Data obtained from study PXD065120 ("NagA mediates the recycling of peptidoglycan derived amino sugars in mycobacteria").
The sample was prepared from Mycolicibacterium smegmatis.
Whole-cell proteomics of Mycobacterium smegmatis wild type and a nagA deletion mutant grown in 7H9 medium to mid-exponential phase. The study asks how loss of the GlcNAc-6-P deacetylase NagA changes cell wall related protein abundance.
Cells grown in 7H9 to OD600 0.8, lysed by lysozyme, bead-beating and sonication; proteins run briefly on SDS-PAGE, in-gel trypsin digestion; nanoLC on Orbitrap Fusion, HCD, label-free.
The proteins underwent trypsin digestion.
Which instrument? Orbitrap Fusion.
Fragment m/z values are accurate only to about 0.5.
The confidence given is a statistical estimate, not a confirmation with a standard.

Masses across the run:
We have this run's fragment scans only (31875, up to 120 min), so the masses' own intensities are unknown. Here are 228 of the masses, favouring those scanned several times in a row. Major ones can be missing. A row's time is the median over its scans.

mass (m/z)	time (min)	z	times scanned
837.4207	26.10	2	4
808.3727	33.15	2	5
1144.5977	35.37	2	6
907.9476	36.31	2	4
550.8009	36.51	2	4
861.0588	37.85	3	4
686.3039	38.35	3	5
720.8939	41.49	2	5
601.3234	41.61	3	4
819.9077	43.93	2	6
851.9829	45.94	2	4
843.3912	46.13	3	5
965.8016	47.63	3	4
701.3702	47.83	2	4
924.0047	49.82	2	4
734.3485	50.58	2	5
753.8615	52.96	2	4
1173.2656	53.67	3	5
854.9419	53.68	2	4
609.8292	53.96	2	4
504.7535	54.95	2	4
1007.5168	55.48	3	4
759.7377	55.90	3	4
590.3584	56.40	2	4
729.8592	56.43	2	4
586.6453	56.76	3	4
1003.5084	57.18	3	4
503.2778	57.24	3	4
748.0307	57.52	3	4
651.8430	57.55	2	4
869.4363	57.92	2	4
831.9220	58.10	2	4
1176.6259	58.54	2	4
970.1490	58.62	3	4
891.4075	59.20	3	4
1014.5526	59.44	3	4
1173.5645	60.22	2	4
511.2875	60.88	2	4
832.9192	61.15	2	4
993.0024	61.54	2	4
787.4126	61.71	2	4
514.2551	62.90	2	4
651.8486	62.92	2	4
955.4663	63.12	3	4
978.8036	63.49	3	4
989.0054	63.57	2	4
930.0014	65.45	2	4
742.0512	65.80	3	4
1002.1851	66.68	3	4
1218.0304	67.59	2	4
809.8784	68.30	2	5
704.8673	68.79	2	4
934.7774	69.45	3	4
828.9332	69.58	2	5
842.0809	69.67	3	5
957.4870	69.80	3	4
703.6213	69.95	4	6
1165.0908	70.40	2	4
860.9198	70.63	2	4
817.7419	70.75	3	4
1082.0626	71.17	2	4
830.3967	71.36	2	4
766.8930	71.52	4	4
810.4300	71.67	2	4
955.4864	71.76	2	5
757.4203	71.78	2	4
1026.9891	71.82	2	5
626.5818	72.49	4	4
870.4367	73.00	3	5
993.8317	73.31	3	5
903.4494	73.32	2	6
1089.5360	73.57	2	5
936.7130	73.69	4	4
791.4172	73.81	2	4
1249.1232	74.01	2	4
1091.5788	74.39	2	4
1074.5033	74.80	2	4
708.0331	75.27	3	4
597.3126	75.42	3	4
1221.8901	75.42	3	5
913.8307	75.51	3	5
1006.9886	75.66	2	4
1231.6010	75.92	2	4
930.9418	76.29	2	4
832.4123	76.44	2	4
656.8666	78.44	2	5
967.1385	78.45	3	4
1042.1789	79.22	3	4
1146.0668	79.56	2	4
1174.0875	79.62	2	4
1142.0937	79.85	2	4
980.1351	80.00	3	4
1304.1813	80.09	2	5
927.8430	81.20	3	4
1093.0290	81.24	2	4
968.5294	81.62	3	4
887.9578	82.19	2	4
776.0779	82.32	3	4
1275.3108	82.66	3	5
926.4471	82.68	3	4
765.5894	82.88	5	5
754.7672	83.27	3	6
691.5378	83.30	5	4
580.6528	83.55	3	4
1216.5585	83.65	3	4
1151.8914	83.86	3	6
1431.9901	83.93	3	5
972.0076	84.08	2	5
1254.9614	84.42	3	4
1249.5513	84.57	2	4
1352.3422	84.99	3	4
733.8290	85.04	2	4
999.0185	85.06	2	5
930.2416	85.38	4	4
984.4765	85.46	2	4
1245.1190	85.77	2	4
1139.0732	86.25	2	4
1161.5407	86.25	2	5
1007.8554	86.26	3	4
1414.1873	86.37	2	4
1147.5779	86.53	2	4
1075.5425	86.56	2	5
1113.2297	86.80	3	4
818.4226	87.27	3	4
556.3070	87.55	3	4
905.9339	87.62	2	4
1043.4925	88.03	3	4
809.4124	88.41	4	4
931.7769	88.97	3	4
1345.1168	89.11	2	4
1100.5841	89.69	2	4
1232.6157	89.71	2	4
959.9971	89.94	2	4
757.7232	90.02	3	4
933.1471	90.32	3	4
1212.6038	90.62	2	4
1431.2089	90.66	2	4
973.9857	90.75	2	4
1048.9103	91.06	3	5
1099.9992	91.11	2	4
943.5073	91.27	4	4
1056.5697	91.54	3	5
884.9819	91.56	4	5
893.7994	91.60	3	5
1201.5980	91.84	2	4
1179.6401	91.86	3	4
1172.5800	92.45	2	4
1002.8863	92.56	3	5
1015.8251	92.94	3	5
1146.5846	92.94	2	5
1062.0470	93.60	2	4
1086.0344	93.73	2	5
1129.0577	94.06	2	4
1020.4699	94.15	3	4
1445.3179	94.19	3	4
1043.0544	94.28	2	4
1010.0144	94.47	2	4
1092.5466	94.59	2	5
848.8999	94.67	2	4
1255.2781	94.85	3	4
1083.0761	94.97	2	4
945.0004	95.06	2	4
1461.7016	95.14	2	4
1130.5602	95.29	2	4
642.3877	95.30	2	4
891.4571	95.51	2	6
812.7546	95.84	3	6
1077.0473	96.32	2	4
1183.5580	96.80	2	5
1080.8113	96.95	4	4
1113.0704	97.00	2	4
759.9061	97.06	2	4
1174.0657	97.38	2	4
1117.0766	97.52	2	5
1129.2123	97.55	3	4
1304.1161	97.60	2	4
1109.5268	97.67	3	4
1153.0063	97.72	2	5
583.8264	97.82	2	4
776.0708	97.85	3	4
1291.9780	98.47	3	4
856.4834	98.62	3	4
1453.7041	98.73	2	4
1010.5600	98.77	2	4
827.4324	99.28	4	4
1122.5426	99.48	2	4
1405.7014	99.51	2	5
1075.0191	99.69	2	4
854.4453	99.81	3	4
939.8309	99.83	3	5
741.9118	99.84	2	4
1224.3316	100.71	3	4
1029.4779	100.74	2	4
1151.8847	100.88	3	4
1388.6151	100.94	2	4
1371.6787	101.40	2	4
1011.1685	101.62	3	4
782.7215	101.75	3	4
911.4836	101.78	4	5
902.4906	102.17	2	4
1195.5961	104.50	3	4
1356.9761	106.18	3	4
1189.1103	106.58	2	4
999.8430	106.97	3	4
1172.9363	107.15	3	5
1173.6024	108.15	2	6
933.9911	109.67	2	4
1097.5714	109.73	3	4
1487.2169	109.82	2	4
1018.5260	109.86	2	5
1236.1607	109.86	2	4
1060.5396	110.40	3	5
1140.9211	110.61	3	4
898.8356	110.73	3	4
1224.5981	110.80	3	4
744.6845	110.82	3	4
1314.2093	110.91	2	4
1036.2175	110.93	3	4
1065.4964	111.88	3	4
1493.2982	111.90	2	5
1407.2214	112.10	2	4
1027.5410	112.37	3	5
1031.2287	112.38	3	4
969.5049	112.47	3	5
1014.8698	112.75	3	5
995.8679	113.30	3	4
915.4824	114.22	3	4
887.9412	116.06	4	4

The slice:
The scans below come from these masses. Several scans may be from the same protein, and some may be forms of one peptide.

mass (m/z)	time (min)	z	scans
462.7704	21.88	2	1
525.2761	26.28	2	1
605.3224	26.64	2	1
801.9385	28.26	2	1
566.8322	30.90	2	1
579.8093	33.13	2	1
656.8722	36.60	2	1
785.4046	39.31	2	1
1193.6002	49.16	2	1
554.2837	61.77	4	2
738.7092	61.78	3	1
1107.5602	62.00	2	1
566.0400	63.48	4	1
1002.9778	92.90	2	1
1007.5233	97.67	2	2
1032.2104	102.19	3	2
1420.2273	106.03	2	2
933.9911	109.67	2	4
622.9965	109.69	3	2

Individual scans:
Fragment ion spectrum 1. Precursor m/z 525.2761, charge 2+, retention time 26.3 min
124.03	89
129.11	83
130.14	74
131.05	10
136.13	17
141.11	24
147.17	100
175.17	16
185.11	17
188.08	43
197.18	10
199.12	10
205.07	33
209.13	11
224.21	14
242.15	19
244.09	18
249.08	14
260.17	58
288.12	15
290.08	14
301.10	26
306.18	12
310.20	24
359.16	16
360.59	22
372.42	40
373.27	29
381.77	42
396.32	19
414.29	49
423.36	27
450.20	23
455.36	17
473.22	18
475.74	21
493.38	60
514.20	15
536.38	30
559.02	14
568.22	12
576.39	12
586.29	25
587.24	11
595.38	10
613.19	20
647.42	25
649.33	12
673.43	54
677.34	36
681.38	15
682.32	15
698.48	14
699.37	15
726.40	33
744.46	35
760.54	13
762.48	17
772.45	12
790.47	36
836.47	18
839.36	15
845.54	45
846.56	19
What it could be: {"GM[+15.9949]TAHYLLK": "99%"}
Protein: Quinone oxidoreductase (MSMEG_3106, A0QWY3)
Ion assignments:
| m/z | ion |
|---|---|
| 129.11 | y1-H2O |
| 136.13 | immonium Y |
| 147.17 | y1 |
| 205.07 | b2 |
| 260.17 | y2 |
| 288.12 | b3-H2O |
| 306.18 | b3 |
| 359.16 | b4-H2O |
| 373.27 | y3 |
| 423.36 | y7²⁺ |
| 514.20 | b5 |
| 536.38 | y4 |
| 649.33 | a6 |
| 673.43 | y5 |
| 677.34 | b6 |
| 744.46 | y6 |
| 772.45 | b7-H2O |
| 790.47 | b7 |
| 845.54 | y7 |
| 846.56 | y7+i |

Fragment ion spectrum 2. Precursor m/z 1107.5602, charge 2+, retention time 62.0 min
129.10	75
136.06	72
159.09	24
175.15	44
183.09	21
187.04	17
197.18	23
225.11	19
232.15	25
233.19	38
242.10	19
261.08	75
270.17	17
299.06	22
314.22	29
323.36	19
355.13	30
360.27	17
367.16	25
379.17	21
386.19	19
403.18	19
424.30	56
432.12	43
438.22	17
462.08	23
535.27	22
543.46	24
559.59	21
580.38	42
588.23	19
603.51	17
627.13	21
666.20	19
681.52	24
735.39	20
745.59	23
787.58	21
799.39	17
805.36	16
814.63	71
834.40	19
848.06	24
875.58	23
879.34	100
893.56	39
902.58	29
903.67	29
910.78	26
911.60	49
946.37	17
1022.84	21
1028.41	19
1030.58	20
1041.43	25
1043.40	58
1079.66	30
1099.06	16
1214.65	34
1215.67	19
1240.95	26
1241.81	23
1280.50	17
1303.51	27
What it could be: {"FLYYPAENHWVLTPQHAK": "99%"}
Protein: Peptidase S9, prolyl oligopeptidase (MSMEG_4633, A0R158)
Ion assignments:
| m/z | ion |
|---|---|
| 129.10 | y1-H2O |
| 136.06 | immonium Y |
| 159.09 | immonium W |
| 233.19 | a2 |
| 261.08 | b2 |
| 355.13 | y3 |
| 424.30 | b3 |
| 580.38 | y5 |
| 681.52 | y6 |
| 814.63 | y14²⁺ |
| 875.58 | y8-H2O |
| 893.56 | y8 |
| 1079.66 | y9 |

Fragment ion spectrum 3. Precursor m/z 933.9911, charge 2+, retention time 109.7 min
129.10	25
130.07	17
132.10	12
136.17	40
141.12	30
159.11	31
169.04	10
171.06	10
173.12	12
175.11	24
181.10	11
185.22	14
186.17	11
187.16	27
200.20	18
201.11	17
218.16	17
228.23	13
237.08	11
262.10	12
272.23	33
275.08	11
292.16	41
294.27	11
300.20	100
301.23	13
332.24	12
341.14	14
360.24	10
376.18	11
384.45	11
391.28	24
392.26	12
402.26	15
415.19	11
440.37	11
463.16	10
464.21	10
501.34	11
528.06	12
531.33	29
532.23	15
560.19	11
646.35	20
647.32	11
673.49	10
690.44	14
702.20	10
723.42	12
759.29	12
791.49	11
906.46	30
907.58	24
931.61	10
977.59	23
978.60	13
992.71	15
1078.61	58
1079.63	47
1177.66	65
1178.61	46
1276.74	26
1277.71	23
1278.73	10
What it could be: {"LWYQVVTAFLDENLR": "99%"}
Protein: Peptidase S9, prolyl oligopeptidase (MSMEG_4633, A0R158)
Ion assignments:
| m/z | ion |
|---|---|
| 136.17 | immonium Y |
| 159.11 | immonium W |
| 175.11 | y1 |
| 272.23 | a2 |
| 300.20 | b2 |
| 402.26 | y3 |
| 463.16 | b3 |
| 531.33 | y4 |
| 646.35 | y5 |
| 647.32 | y5+i |
| 690.44 | b5 |
| 759.29 | y6 |
| 906.46 | y7 |
| 977.59 | y8 |
| 978.60 | y8+i |
| 1078.61 | y9 |
| 1079.63 | y9+i |
| 1177.66 | y10 |
| 1178.61 | y10+i |
| 1276.74 | y11 |
| 1277.71 | y11+i |

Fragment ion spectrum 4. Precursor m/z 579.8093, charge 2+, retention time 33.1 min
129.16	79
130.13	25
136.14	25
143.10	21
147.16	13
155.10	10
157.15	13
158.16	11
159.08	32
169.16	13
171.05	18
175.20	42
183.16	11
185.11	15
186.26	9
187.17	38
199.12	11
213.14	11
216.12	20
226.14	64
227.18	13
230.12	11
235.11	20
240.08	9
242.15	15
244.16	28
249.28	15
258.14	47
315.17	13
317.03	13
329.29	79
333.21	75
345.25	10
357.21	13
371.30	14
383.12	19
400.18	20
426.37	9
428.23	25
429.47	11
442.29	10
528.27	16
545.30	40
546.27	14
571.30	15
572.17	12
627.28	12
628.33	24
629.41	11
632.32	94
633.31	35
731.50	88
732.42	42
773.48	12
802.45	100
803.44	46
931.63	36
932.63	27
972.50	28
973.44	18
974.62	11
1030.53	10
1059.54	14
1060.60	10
What it could be: {"VSGLAVSPDGTR": "99%"}
Protein: Peptidase S9, prolyl oligopeptidase (MSMEG_4633, A0R158)
Ion assignments:
| m/z | ion |
|---|---|
| 157.15 | y1-H2O |
| 159.08 | a2 |
| 169.16 | b2-H2O |
| 175.20 | y1 |
| 187.17 | b2 |
| 216.12 | a3 |
| 226.14 | b3-H2O |
| 244.16 | b3 |
| 258.14 | y2-H2O |
| 315.17 | y3-H2O |
| 329.29 | a4 |
| 333.21 | y3 |
| 357.21 | b4 |
| 400.18 | a5 |
| 428.23 | b5 |
| 528.27 | y5-NH3 |
| 545.30 | y5 |
| 546.27 | y5+i |
| 632.32 | y6 |
| 633.31 | y6+i |
| 731.50 | y7 |
| 732.42 | y7+i |
| 802.45 | y8 |
| 803.44 | y8+i |
| 972.50 | y10 |
| 973.44 | y10+i |
| 1059.54 | y11 |
| 1060.60 | y11+i |

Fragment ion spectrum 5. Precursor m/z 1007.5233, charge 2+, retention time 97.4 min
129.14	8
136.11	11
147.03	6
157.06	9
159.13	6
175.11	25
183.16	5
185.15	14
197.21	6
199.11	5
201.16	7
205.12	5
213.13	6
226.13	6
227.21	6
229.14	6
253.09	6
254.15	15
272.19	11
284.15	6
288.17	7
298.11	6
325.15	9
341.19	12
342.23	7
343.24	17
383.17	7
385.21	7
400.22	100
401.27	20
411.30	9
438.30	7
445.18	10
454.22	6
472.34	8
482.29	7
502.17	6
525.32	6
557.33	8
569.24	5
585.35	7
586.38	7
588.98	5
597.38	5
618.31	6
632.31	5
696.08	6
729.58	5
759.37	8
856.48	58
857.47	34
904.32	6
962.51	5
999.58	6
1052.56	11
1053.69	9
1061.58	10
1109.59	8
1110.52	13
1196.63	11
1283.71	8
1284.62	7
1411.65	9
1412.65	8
What it could be: {"GTLALFGASSGPVPPFDPQR": "99%"}
Protein: Quinone oxidoreductase (MSMEG_3106, A0QWY3)
Ion assignments:
| m/z | ion |
|---|---|
| 157.06 | y1-H2O |
| 159.13 | b2 |
| 175.11 | y1 |
| 254.15 | b3-H2O |
| 272.19 | b3 |
| 325.15 | b4-H2O |
| 343.24 | b4 |
| 383.17 | y3-NH3 |
| 400.22 | y3 |
| 401.27 | y3+i |
| 438.30 | b5-H2O |
| 585.35 | b6-H2O |
| 632.31 | a7 |
| 759.37 | y6 |
| 856.48 | y7 |
| 857.47 | y7+i |
| 962.51 | b11 |
| 1052.56 | y9 |
| 1053.69 | y9+i |
| 1109.59 | y10 |
| 1196.63 | y11 |
| 1283.71 | y12 |
| 1284.62 | y12+i |
| 1411.65 | y14 |
| 1412.65 | y14+i |

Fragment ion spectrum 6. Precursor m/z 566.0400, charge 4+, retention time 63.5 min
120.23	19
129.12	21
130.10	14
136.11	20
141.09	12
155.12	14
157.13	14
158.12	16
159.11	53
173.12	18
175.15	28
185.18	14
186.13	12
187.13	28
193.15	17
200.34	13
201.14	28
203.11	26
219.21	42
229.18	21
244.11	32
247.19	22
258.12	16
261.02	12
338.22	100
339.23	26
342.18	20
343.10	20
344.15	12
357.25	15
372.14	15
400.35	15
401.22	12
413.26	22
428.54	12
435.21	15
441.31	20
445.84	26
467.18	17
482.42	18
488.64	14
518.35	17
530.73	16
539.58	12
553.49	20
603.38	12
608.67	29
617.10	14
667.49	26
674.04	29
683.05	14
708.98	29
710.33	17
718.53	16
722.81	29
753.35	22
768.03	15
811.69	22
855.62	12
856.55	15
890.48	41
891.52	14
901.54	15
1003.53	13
What it could be: {"FVDQINTPMLVIHGDKDYR": "99%"}
Protein: Peptidase S9, prolyl oligopeptidase (MSMEG_4633, A0R158)
Ion assignments:
| m/z | ion |
|---|---|
| 136.11 | immonium Y |
| 157.13 | y1-H2O |
| 158.12 | y1-NH3 |
| 175.15 | y1 |
| 219.21 | a2 |
| 229.18 | b2-H2O |
| 247.19 | b2 |
| 338.22 | y2 |
| 435.21 | y3-H2O |
| 445.84 | y7²⁺ |
| 603.38 | b5 |
| 608.67 | y10²⁺ |
| 674.04 | y11²⁺ |
| 753.35 | y6 |
| 890.48 | y7 |
| 891.52 | y7+i |
| 1003.53 | y8 |

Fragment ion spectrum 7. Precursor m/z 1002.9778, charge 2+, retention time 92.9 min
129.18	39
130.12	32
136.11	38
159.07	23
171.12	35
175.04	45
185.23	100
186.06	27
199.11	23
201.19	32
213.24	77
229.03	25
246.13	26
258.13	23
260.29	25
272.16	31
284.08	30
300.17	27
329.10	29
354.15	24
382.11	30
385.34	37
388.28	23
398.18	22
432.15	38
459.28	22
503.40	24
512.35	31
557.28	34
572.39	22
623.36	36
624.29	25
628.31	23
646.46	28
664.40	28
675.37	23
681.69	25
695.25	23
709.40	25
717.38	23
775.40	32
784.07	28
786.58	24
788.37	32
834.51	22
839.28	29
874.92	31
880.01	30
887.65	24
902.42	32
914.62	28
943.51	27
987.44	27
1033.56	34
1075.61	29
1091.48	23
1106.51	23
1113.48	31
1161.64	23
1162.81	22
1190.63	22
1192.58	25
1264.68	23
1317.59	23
What it could be: {"MNSTPFHDLDAYLDLPR": "90%"}
Protein: Peptidase S9, prolyl oligopeptidase (MSMEG_4633, A0R158)
Ion assignments:
| m/z | ion |
|---|---|
| 136.11 | immonium Y |
| 175.04 | y1 |
| 229.03 | b2-NH3 |
| 246.13 | b2 |
| 272.16 | y2 |
| 385.34 | y3 |
| 664.40 | y11²⁺ |
| 786.58 | y13²⁺ |
| 1075.61 | y9 |
| 1190.63 | y10 |

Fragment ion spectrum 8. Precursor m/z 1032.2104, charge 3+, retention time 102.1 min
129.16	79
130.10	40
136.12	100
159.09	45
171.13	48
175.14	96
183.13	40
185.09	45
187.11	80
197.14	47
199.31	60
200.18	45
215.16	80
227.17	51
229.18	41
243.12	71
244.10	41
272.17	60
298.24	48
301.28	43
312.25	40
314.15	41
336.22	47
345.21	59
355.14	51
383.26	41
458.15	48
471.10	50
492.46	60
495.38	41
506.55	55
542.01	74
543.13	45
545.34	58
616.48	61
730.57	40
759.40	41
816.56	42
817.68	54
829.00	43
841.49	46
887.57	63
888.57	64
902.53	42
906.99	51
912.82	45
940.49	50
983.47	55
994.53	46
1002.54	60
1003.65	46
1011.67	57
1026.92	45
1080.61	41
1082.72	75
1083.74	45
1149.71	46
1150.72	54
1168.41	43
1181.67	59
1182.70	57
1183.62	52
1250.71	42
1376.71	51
What it could be: {"VRELTGGAGVAAVYDGVGATTFDASLASLAVR": "99%"}
Protein: Quinone oxidoreductase (MSMEG_3106, A0QWY3)
Ion assignments:
| m/z | ion |
|---|---|
| 136.12 | immonium Y |
| 175.14 | y1 |
| 345.21 | y3 |
| 542.01 | b12²⁺ |
| 545.34 | y5 |
| 616.48 | y6 |
| 730.57 | b15²⁺ |
| 816.56 | y8 |
| 841.49 | b9 |
| 887.57 | y9 |
| 940.49 | b10 |
| 1002.54 | y10 |
| 1003.65 | y10+i |
| 1011.67 | b11 |
| 1149.71 | y11 |
| 1181.67 | b13 |
| 1250.71 | y12 |

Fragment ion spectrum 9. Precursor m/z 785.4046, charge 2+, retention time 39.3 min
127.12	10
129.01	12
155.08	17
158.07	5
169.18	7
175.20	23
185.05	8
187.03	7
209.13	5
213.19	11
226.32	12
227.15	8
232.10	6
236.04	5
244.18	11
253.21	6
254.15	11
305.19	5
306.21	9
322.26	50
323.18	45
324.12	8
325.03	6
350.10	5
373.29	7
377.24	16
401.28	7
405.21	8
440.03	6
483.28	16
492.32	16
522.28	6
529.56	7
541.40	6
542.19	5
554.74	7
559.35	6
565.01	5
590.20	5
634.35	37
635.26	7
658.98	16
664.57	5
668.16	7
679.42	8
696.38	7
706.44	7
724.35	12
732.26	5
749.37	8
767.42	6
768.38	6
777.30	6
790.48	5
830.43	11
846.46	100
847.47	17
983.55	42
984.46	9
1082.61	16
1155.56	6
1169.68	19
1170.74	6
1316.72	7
What it could be: {"GPVFSVHPDTGTVTR": "99%"}
Protein: Peptidase S9, prolyl oligopeptidase (MSMEG_4633, A0R158)
Ion assignments:
| m/z | ion |
|---|---|
| 127.12 | a2 |
| 155.08 | b2 |
| 158.07 | y1-NH3 |
| 175.20 | y1 |
| 226.32 | a3 |
| 254.15 | b3 |
| 373.29 | a4 |
| 401.28 | b4 |
| 483.28 | y9-H2O²⁺ |
| 492.32 | y9²⁺ |
| 559.35 | a6 |
| 634.35 | y6 |
| 635.26 | y6+i |
| 658.98 | y12²⁺ |
| 696.38 | a7 |
| 706.44 | b7-H2O |
| 724.35 | b7 |
| 749.37 | y7 |
| 846.46 | y8 |
| 847.47 | y8+i |
| 983.55 | y9 |
| 984.46 | y9+i |
| 1082.61 | y10 |
| 1169.68 | y11 |
| 1170.74 | y11+i |
| 1316.72 | y12 |

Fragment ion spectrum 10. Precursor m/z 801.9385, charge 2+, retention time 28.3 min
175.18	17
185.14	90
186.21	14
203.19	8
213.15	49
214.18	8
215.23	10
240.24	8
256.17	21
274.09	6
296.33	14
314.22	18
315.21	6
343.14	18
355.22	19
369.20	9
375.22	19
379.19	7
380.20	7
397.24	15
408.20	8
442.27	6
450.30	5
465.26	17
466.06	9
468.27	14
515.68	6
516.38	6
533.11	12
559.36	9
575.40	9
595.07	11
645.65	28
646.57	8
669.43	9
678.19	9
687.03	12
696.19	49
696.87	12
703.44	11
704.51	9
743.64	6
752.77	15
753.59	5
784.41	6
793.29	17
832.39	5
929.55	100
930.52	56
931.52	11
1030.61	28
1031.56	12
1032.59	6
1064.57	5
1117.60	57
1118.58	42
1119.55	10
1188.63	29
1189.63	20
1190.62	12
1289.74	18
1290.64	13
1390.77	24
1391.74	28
What it could be: {"VITTASTPEKAELSR": "99%"}
Protein: Quinone oxidoreductase (MSMEG_3106, A0QWY3)
Ion assignments:
| m/z | ion |
|---|---|
| 175.18 | y1 |
| 185.14 | a2 |
| 213.15 | b2 |
| 296.33 | b3-H2O |
| 314.22 | b3 |
| 375.22 | y3 |
| 397.24 | b4-H2O |
| 465.26 | y8²⁺ |
| 468.27 | b5-H2O |
| 515.68 | y9²⁺ |
| 559.36 | y10²⁺ |
| 575.40 | y5 |
| 595.07 | y11²⁺ |
| 645.65 | y12²⁺ |
| 687.03 | y13-H2O²⁺ |
| 696.19 | y13²⁺ |
| 703.44 | y6 |
| 793.29 | precursor-H2O²⁺ |
| 832.39 | y7 |
| 929.55 | y8 |
| 930.52 | y8+i |
| 1030.61 | y9 |
| 1031.56 | y9+i |
| 1117.60 | y10 |
| 1118.58 | y10+i |
| 1188.63 | y11 |
| 1189.63 | y11+i |
| 1289.74 | y12 |
| 1290.64 | y12+i |
| 1390.77 | y13 |

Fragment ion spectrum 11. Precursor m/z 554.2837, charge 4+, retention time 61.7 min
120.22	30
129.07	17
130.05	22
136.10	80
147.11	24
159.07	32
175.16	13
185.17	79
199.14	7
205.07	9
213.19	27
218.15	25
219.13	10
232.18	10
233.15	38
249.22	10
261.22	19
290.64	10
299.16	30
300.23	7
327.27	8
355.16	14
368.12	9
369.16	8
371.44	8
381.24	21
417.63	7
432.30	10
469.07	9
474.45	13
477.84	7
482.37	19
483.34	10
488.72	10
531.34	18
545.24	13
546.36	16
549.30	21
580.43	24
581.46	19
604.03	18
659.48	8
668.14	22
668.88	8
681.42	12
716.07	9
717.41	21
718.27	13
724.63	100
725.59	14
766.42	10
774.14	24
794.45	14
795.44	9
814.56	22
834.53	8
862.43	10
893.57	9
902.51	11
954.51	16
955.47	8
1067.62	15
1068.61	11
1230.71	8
Same neutral mass as scan 2, in a different charge state and at about the same time. The peaks in common include scan 2's b2, y3, y5, y6, y8 and y14²⁺.
What it could be: {"FLYYPAENHWVLTPQHAK": "99%"}
Protein: Peptidase S9, prolyl oligopeptidase (MSMEG_4633, A0R158)
Ion assignments:
| m/z | ion |
|---|---|
| 129.07 | y1-H2O |
| 130.05 | y1-NH3 |
| 136.10 | immonium Y |
| 147.11 | y1 |
| 159.07 | immonium W |
| 218.15 | y2 |
| 233.15 | a2 |
| 261.22 | b2 |
| 290.64 | y5²⁺ |
| 355.16 | y3 |
| 580.43 | y5 |
| 681.42 | y6 |
| 794.45 | y7 |
| 814.56 | y14²⁺ |
| 893.57 | y8 |

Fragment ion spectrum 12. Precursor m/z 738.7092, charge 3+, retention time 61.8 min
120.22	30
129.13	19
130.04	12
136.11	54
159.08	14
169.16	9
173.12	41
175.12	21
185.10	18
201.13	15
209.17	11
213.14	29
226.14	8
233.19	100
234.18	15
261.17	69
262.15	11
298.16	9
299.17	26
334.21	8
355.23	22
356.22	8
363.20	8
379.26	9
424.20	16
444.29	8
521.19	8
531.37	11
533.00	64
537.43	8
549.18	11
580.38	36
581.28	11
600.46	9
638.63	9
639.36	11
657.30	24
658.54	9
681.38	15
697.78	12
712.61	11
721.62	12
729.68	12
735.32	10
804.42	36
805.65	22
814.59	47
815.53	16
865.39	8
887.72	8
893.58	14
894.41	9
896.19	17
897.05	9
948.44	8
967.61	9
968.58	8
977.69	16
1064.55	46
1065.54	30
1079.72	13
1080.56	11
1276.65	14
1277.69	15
Same neutral mass as scan 2, at another charge and at about the same time. The peaks in common include that scan's b2, b3, y3, y5, y6, y8, y9 and y14²⁺.
What it could be: {"FLYYPAENHWVLTPQHAK": "90%"}
Protein: Peptidase S9, prolyl oligopeptidase (MSMEG_4633, A0R158)
Ion assignments:
| m/z | ion |
|---|---|
| 120.22 | immonium F |
| 129.13 | y1-H2O |
| 136.11 | immonium Y |
| 159.08 | immonium W |
| 201.13 | y2-NH3 |
| 233.19 | a2 |
| 261.17 | b2 |
| 355.23 | y3 |
| 356.22 | y3+i |
| 424.20 | b3 |
| 444.29 | y11³⁺ |
| 580.38 | y5 |
| 581.28 | y5+i |
| 681.38 | y6 |
| 814.59 | y14²⁺ |
| 893.58 | y8 |
| 894.41 | y8+i |
| 896.19 | y15²⁺ |
| 977.69 | y16²⁺ |
| 1079.72 | y9 |
| 1080.56 | y9+i |

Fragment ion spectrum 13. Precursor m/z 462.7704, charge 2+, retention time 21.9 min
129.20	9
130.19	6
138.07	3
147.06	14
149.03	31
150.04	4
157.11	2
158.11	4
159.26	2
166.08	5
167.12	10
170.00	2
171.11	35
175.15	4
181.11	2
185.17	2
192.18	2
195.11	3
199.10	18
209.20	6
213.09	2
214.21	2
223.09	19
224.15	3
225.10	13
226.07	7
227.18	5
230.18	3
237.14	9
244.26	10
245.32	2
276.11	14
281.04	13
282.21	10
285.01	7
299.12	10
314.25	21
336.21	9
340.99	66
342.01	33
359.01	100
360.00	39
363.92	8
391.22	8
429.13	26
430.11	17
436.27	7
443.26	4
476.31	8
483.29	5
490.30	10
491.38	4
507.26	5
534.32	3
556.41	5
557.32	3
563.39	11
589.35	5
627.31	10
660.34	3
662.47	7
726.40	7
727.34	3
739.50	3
What it could be: {"VVVHVM[+15.9949]PK": "99%"}
Protein: Phosphoribosylformylglycinamidine synthase subunit PurS (purS, A0R4H2)
Ion assignments:
| m/z | ion |
|---|---|
| 147.06 | y1 |
| 171.11 | a2 |
| 181.11 | b2-H2O |
| 199.10 | b2 |
| 244.26 | y2 |
| 314.25 | y5²⁺ |
| 363.92 | y6²⁺ |
| 391.22 | y3 |
| 490.30 | y4 |
| 491.38 | y4+i |
| 534.32 | b5 |
| 627.31 | y5 |
| 726.40 | y6 |
| 727.34 | y6+i |

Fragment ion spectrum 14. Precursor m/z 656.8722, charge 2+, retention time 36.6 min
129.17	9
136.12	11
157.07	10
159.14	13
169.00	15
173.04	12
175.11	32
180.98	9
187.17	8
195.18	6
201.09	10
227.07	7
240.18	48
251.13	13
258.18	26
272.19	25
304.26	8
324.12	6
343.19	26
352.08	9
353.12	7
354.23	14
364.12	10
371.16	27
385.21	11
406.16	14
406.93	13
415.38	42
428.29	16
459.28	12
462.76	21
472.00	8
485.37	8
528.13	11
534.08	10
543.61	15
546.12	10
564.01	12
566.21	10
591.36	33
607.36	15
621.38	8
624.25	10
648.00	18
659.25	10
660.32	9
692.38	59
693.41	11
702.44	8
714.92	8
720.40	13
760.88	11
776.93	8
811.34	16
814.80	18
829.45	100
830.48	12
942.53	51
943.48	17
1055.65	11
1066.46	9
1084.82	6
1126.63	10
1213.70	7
What it could be: {"VSAILHTGYPVR": "99%"}
Protein: Peptidase S9, prolyl oligopeptidase (MSMEG_4633, A0R158)
Ion assignments:
| m/z | ion |
|---|---|
| 136.12 | immonium Y |
| 157.07 | y1-H2O |
| 159.14 | a2 |
| 175.11 | y1 |
| 187.17 | b2 |
| 240.18 | b3-H2O |
| 258.18 | b3 |
| 343.19 | a4 |
| 354.23 | y3-NH3 or b4-NH3 |
| 371.16 | y3 or b4 |
| 415.38 | y7²⁺ |
| 564.01 | y10²⁺ |
| 591.36 | y5 |
| 607.36 | y11²⁺ |
| 621.38 | b6 |
| 648.00 | precursor-H2O²⁺ |
| 692.38 | y6 |
| 693.41 | y6+i |
| 829.45 | y7 |
| 830.48 | y7+i |
| 942.53 | y8 |
| 943.48 | y8+i |
| 1055.65 | y9 |
| 1126.63 | y10 |
| 1213.70 | y11 |

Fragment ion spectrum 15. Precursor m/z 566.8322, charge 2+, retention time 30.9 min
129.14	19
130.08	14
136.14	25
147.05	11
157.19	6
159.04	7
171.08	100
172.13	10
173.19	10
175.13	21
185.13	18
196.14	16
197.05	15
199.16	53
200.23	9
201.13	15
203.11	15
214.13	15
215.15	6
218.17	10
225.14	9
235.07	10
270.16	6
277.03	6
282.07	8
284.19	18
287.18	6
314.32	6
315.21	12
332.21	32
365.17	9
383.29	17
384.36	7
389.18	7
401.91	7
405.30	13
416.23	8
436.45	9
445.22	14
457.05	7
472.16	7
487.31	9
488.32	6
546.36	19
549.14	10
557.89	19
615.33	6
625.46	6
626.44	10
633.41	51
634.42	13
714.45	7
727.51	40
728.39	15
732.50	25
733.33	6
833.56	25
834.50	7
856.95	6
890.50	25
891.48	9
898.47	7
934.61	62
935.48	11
What it could be: {"VVTTVSTLNAK": "99%"}
Protein: Peptidase S9, prolyl oligopeptidase (MSMEG_4633, A0R158)
Ion assignments:
| m/z | ion |
|---|---|
| 129.14 | y1-H2O |
| 147.05 | y1 |
| 171.08 | a2 |
| 199.16 | b2 |
| 201.13 | y2-NH3 |
| 218.17 | y2 |
| 282.07 | b3-H2O |
| 314.32 | y3-H2O |
| 315.21 | y3-NH3 |
| 332.21 | y3 |
| 383.29 | b4-H2O |
| 445.22 | y4 |
| 546.36 | y5 |
| 557.89 | precursor-H2O²⁺ |
| 615.33 | y6-H2O |
| 633.41 | y6 |
| 634.42 | y6+i |
| 714.45 | y7-H2O |
| 732.50 | y7 |
| 733.33 | y7+i |
| 833.56 | y8 |
| 834.50 | y8+i |
| 898.47 | b9-NH3 |
| 934.61 | y9 |
| 935.48 | y9+i |

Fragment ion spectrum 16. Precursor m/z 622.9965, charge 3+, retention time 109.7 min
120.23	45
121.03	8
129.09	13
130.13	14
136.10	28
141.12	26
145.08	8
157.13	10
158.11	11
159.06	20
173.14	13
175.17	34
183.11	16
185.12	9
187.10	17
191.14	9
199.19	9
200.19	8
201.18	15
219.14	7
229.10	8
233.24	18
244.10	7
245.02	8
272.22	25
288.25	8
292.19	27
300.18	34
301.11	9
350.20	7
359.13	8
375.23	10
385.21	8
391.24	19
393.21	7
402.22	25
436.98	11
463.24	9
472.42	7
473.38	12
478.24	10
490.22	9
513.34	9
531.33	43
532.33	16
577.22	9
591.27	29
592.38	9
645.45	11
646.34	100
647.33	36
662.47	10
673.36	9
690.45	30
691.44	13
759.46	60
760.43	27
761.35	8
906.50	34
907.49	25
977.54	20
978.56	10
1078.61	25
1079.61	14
The same neutral mass as scan 3, at another charge and at about the same time. Recurring here: scan 3's y1, y3, y4, y5, y6, y7, y8 and y9.
What it could be: {"LWYQVVTAFLDENLR": "99%"}
Protein: Peptidase S9, prolyl oligopeptidase (MSMEG_4633, A0R158)
Ion assignments:
| m/z | ion |
|---|---|
| 120.23 | immonium F |
| 136.10 | immonium Y |
| 157.13 | y1-H2O |
| 158.11 | y1-NH3 |
| 159.06 | immonium W |
| 175.17 | y1 |
| 272.22 | a2 |
| 288.25 | y2 |
| 300.18 | b2 |
| 385.21 | y3-NH3 |
| 402.22 | y3 |
| 436.98 | b7-H2O²⁺ |
| 463.24 | b3 |
| 472.42 | b8-H2O²⁺ |
| 513.34 | y4-H2O |
| 531.33 | y4 |
| 532.33 | y4+i |
| 591.27 | b4 |
| 592.38 | b4+i |
| 646.34 | y5 |
| 647.33 | y5+i |
| 673.36 | b5-NH3 |
| 690.45 | b5 |
| 691.44 | b5+i |
| 759.46 | y6 |
| 760.43 | y6+i |
| 906.50 | y7 |
| 907.49 | y7+i |
| 977.54 | y8 |
| 978.56 | y8+i |
| 1078.61 | y9 |
| 1079.61 | y9+i |

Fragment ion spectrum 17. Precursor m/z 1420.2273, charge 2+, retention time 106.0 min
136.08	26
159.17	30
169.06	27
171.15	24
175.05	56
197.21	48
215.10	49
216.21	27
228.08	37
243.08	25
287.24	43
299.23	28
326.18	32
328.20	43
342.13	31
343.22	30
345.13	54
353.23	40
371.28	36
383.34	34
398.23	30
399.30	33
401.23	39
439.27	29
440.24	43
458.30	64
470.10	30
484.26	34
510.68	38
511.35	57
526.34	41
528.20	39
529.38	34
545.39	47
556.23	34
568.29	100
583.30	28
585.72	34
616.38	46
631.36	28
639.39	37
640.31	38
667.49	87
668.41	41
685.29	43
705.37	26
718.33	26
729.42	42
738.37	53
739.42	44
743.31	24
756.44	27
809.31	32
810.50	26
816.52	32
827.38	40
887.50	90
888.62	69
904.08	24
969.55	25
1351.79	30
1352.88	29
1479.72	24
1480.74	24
Against scan 8, this peptide measures about 255.17 Da lighter. The peaks in common include that scan's y1, y3, y5, y6, y8 and y9. Moved by the same mass: scan 8's b10 to 685.29 (b8 here), b11 to 756.44 (b9 here).
What it could be: {"ELTGGAGVAAVYDGVGATTFDASLASLAVR": "99%"}
Protein: Quinone oxidoreductase (MSMEG_3106, A0QWY3)
Ion assignments:
| m/z | ion |
|---|---|
| 136.08 | immonium Y |
| 175.05 | y1 |
| 215.10 | a2 |
| 243.08 | b2 |
| 326.18 | b3-H2O |
| 345.13 | y3 |
| 401.23 | b4 |
| 440.24 | y4-H2O or b5-H2O |
| 458.30 | y4 |
| 545.39 | y5 |
| 568.29 | b7-H2O |
| 616.38 | y6 |
| 685.29 | b8 |
| 729.42 | y7 |
| 738.37 | b9-H2O |
| 756.44 | b9 |
| 816.52 | y8 |
| 827.38 | b10 |
| 887.50 | y9 |
| 1351.79 | y13 |
| 1352.88 | y13+i |
| 1479.72 | y15 |
| 1480.74 | y15+i |

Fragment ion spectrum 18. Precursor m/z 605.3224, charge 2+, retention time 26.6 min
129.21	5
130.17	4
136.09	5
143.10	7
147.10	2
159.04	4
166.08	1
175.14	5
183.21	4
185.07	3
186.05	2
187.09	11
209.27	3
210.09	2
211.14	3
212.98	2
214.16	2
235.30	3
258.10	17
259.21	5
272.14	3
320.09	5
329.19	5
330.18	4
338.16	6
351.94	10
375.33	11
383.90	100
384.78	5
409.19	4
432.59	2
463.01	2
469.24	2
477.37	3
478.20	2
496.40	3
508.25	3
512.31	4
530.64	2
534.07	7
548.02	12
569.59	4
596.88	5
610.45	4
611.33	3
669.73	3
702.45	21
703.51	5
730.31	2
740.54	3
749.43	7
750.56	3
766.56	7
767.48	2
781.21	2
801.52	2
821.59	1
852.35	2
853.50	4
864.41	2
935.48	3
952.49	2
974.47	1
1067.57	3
What it could be: {"DAAADPLAGRPR": "80%"}
Protein: Glycolate oxidase FAD-linked subunit (MSMEI_0294, I7F576), if the peptide is right
Ion assignments:
| m/z | ion |
|---|---|
| 159.04 | a2 |
| 175.14 | y1 |
| 187.09 | b2 |
| 258.10 | b3 |
| 272.14 | y2 |
| 329.19 | b4 |
| 383.90 | y7²⁺ |
| 512.31 | y10²⁺ |
| 548.02 | y11²⁺ |
| 749.43 | y7-NH3 |
| 750.56 | y7-NH3+i |
| 766.56 | y7 |
| 767.48 | y7+i |
| 864.41 | y8-NH3 |
| 935.48 | y9-NH3 |
| 952.49 | y9 |

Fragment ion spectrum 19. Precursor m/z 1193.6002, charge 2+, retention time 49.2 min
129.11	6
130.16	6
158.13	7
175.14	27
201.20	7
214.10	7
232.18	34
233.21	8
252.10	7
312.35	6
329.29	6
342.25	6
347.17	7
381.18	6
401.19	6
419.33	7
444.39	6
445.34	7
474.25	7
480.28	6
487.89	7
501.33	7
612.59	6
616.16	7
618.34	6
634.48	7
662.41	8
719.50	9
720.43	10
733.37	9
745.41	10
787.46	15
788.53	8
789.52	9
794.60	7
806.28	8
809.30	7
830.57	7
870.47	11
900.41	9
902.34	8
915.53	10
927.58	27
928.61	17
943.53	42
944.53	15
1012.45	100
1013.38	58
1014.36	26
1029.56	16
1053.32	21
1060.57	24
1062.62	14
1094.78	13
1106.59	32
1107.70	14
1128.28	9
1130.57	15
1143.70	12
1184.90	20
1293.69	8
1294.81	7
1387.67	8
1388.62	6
What it could be: {"LPAHGGEAHEMLSLPGGVSAAASAR": "99%"}
Protein: Peptidase S9, prolyl oligopeptidase (MSMEG_4633, A0R158)
Ion assignments:
| m/z | ion |
|---|---|
| 158.13 | y1-NH3 |
| 175.14 | y1 |
| 401.19 | b4-H2O |
| 419.33 | b4 |
| 634.48 | a7 |
| 662.41 | b7 |
| 733.37 | b8 |
| 789.52 | y9 |
| 870.47 | b9 |
| 927.58 | y19²⁺ |
| 943.53 | y11 |
| 944.53 | y11+i |
| 1053.32 | y22²⁺ |
| 1106.59 | b24²⁺ |
| 1128.28 | y24-H2O²⁺ |
| 1130.57 | b11 |
| 1143.70 | y13 |
| 1184.90 | precursor-H2O²⁺ |
| 1387.67 | y15 |
| 1388.62 | y15+i |

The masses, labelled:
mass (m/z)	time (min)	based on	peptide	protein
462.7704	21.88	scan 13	VVVHVM[+15.9949]PK	purS
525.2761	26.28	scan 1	GM[+15.9949]TAHYLLK	Quinone oxidoreductase (A0QWY3)
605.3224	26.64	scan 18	DAAADPLAGRPR (uncertain)	Glycolate oxidase FAD-linked subunit (I7F576), if the peptide is right
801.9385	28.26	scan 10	VITTASTPEKAELSR	Quinone oxidoreductase (A0QWY3)
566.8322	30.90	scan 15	VVTTVSTLNAK	Peptidase S9, prolyl oligopeptidase (A0R158)
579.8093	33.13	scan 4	VSGLAVSPDGTR	Peptidase S9, prolyl oligopeptidase (A0R158)
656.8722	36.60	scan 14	VSAILHTGYPVR	Peptidase S9, prolyl oligopeptidase (A0R158)
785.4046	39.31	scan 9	GPVFSVHPDTGTVTR	Peptidase S9, prolyl oligopeptidase (A0R158)
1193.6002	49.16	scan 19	LPAHGGEAHEMLSLPGGVSAAASAR	Peptidase S9, prolyl oligopeptidase (A0R158)
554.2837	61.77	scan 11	FLYYPAENHWVLTPQHAK	Peptidase S9, prolyl oligopeptidase (A0R158)
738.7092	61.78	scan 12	FLYYPAENHWVLTPQHAK	Peptidase S9, prolyl oligopeptidase (A0R158)
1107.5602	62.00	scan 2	FLYYPAENHWVLTPQHAK	Peptidase S9, prolyl oligopeptidase (A0R158)
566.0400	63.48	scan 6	FVDQINTPMLVIHGDKDYR	Peptidase S9, prolyl oligopeptidase (A0R158)
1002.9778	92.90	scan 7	MNSTPFHDLDAYLDLPR	Peptidase S9, prolyl oligopeptidase (A0R158)
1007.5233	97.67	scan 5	GTLALFGASSGPVPPFDPQR	Quinone oxidoreductase (A0QWY3)
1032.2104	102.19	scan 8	VRELTGGAGVAAVYDGVGATTFDASLASLAVR	Quinone oxidoreductase (A0QWY3)
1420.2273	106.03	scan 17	ELTGGAGVAAVYDGVGATTFDASLASLAVR	Quinone oxidoreductase (A0QWY3)
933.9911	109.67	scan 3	LWYQVVTAFLDENLR	Peptidase S9, prolyl oligopeptidase (A0R158)
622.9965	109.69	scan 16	LWYQVVTAFLDENLR	Peptidase S9, prolyl oligopeptidase (A0R158)

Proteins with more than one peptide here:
- Scans 1, 5, 8, 10 and 17: 5 peptides of Quinone oxidoreductase (MSMEG_3106, A0QWY3). These scans cover residues 138-146, 181-195 and 218-269 of its 342 residues.
- Scans 2, 3, 4, 6, 7, 9, 11, 12, 14, 15, 16 and 19: 9 peptides of Peptidase S9, prolyl oligopeptidase (MSMEG_4633, A0R158). These scans cover residues 1-40, 101-125, 158-169, 329-343, 571-589 and 620-652 of its 663 residues.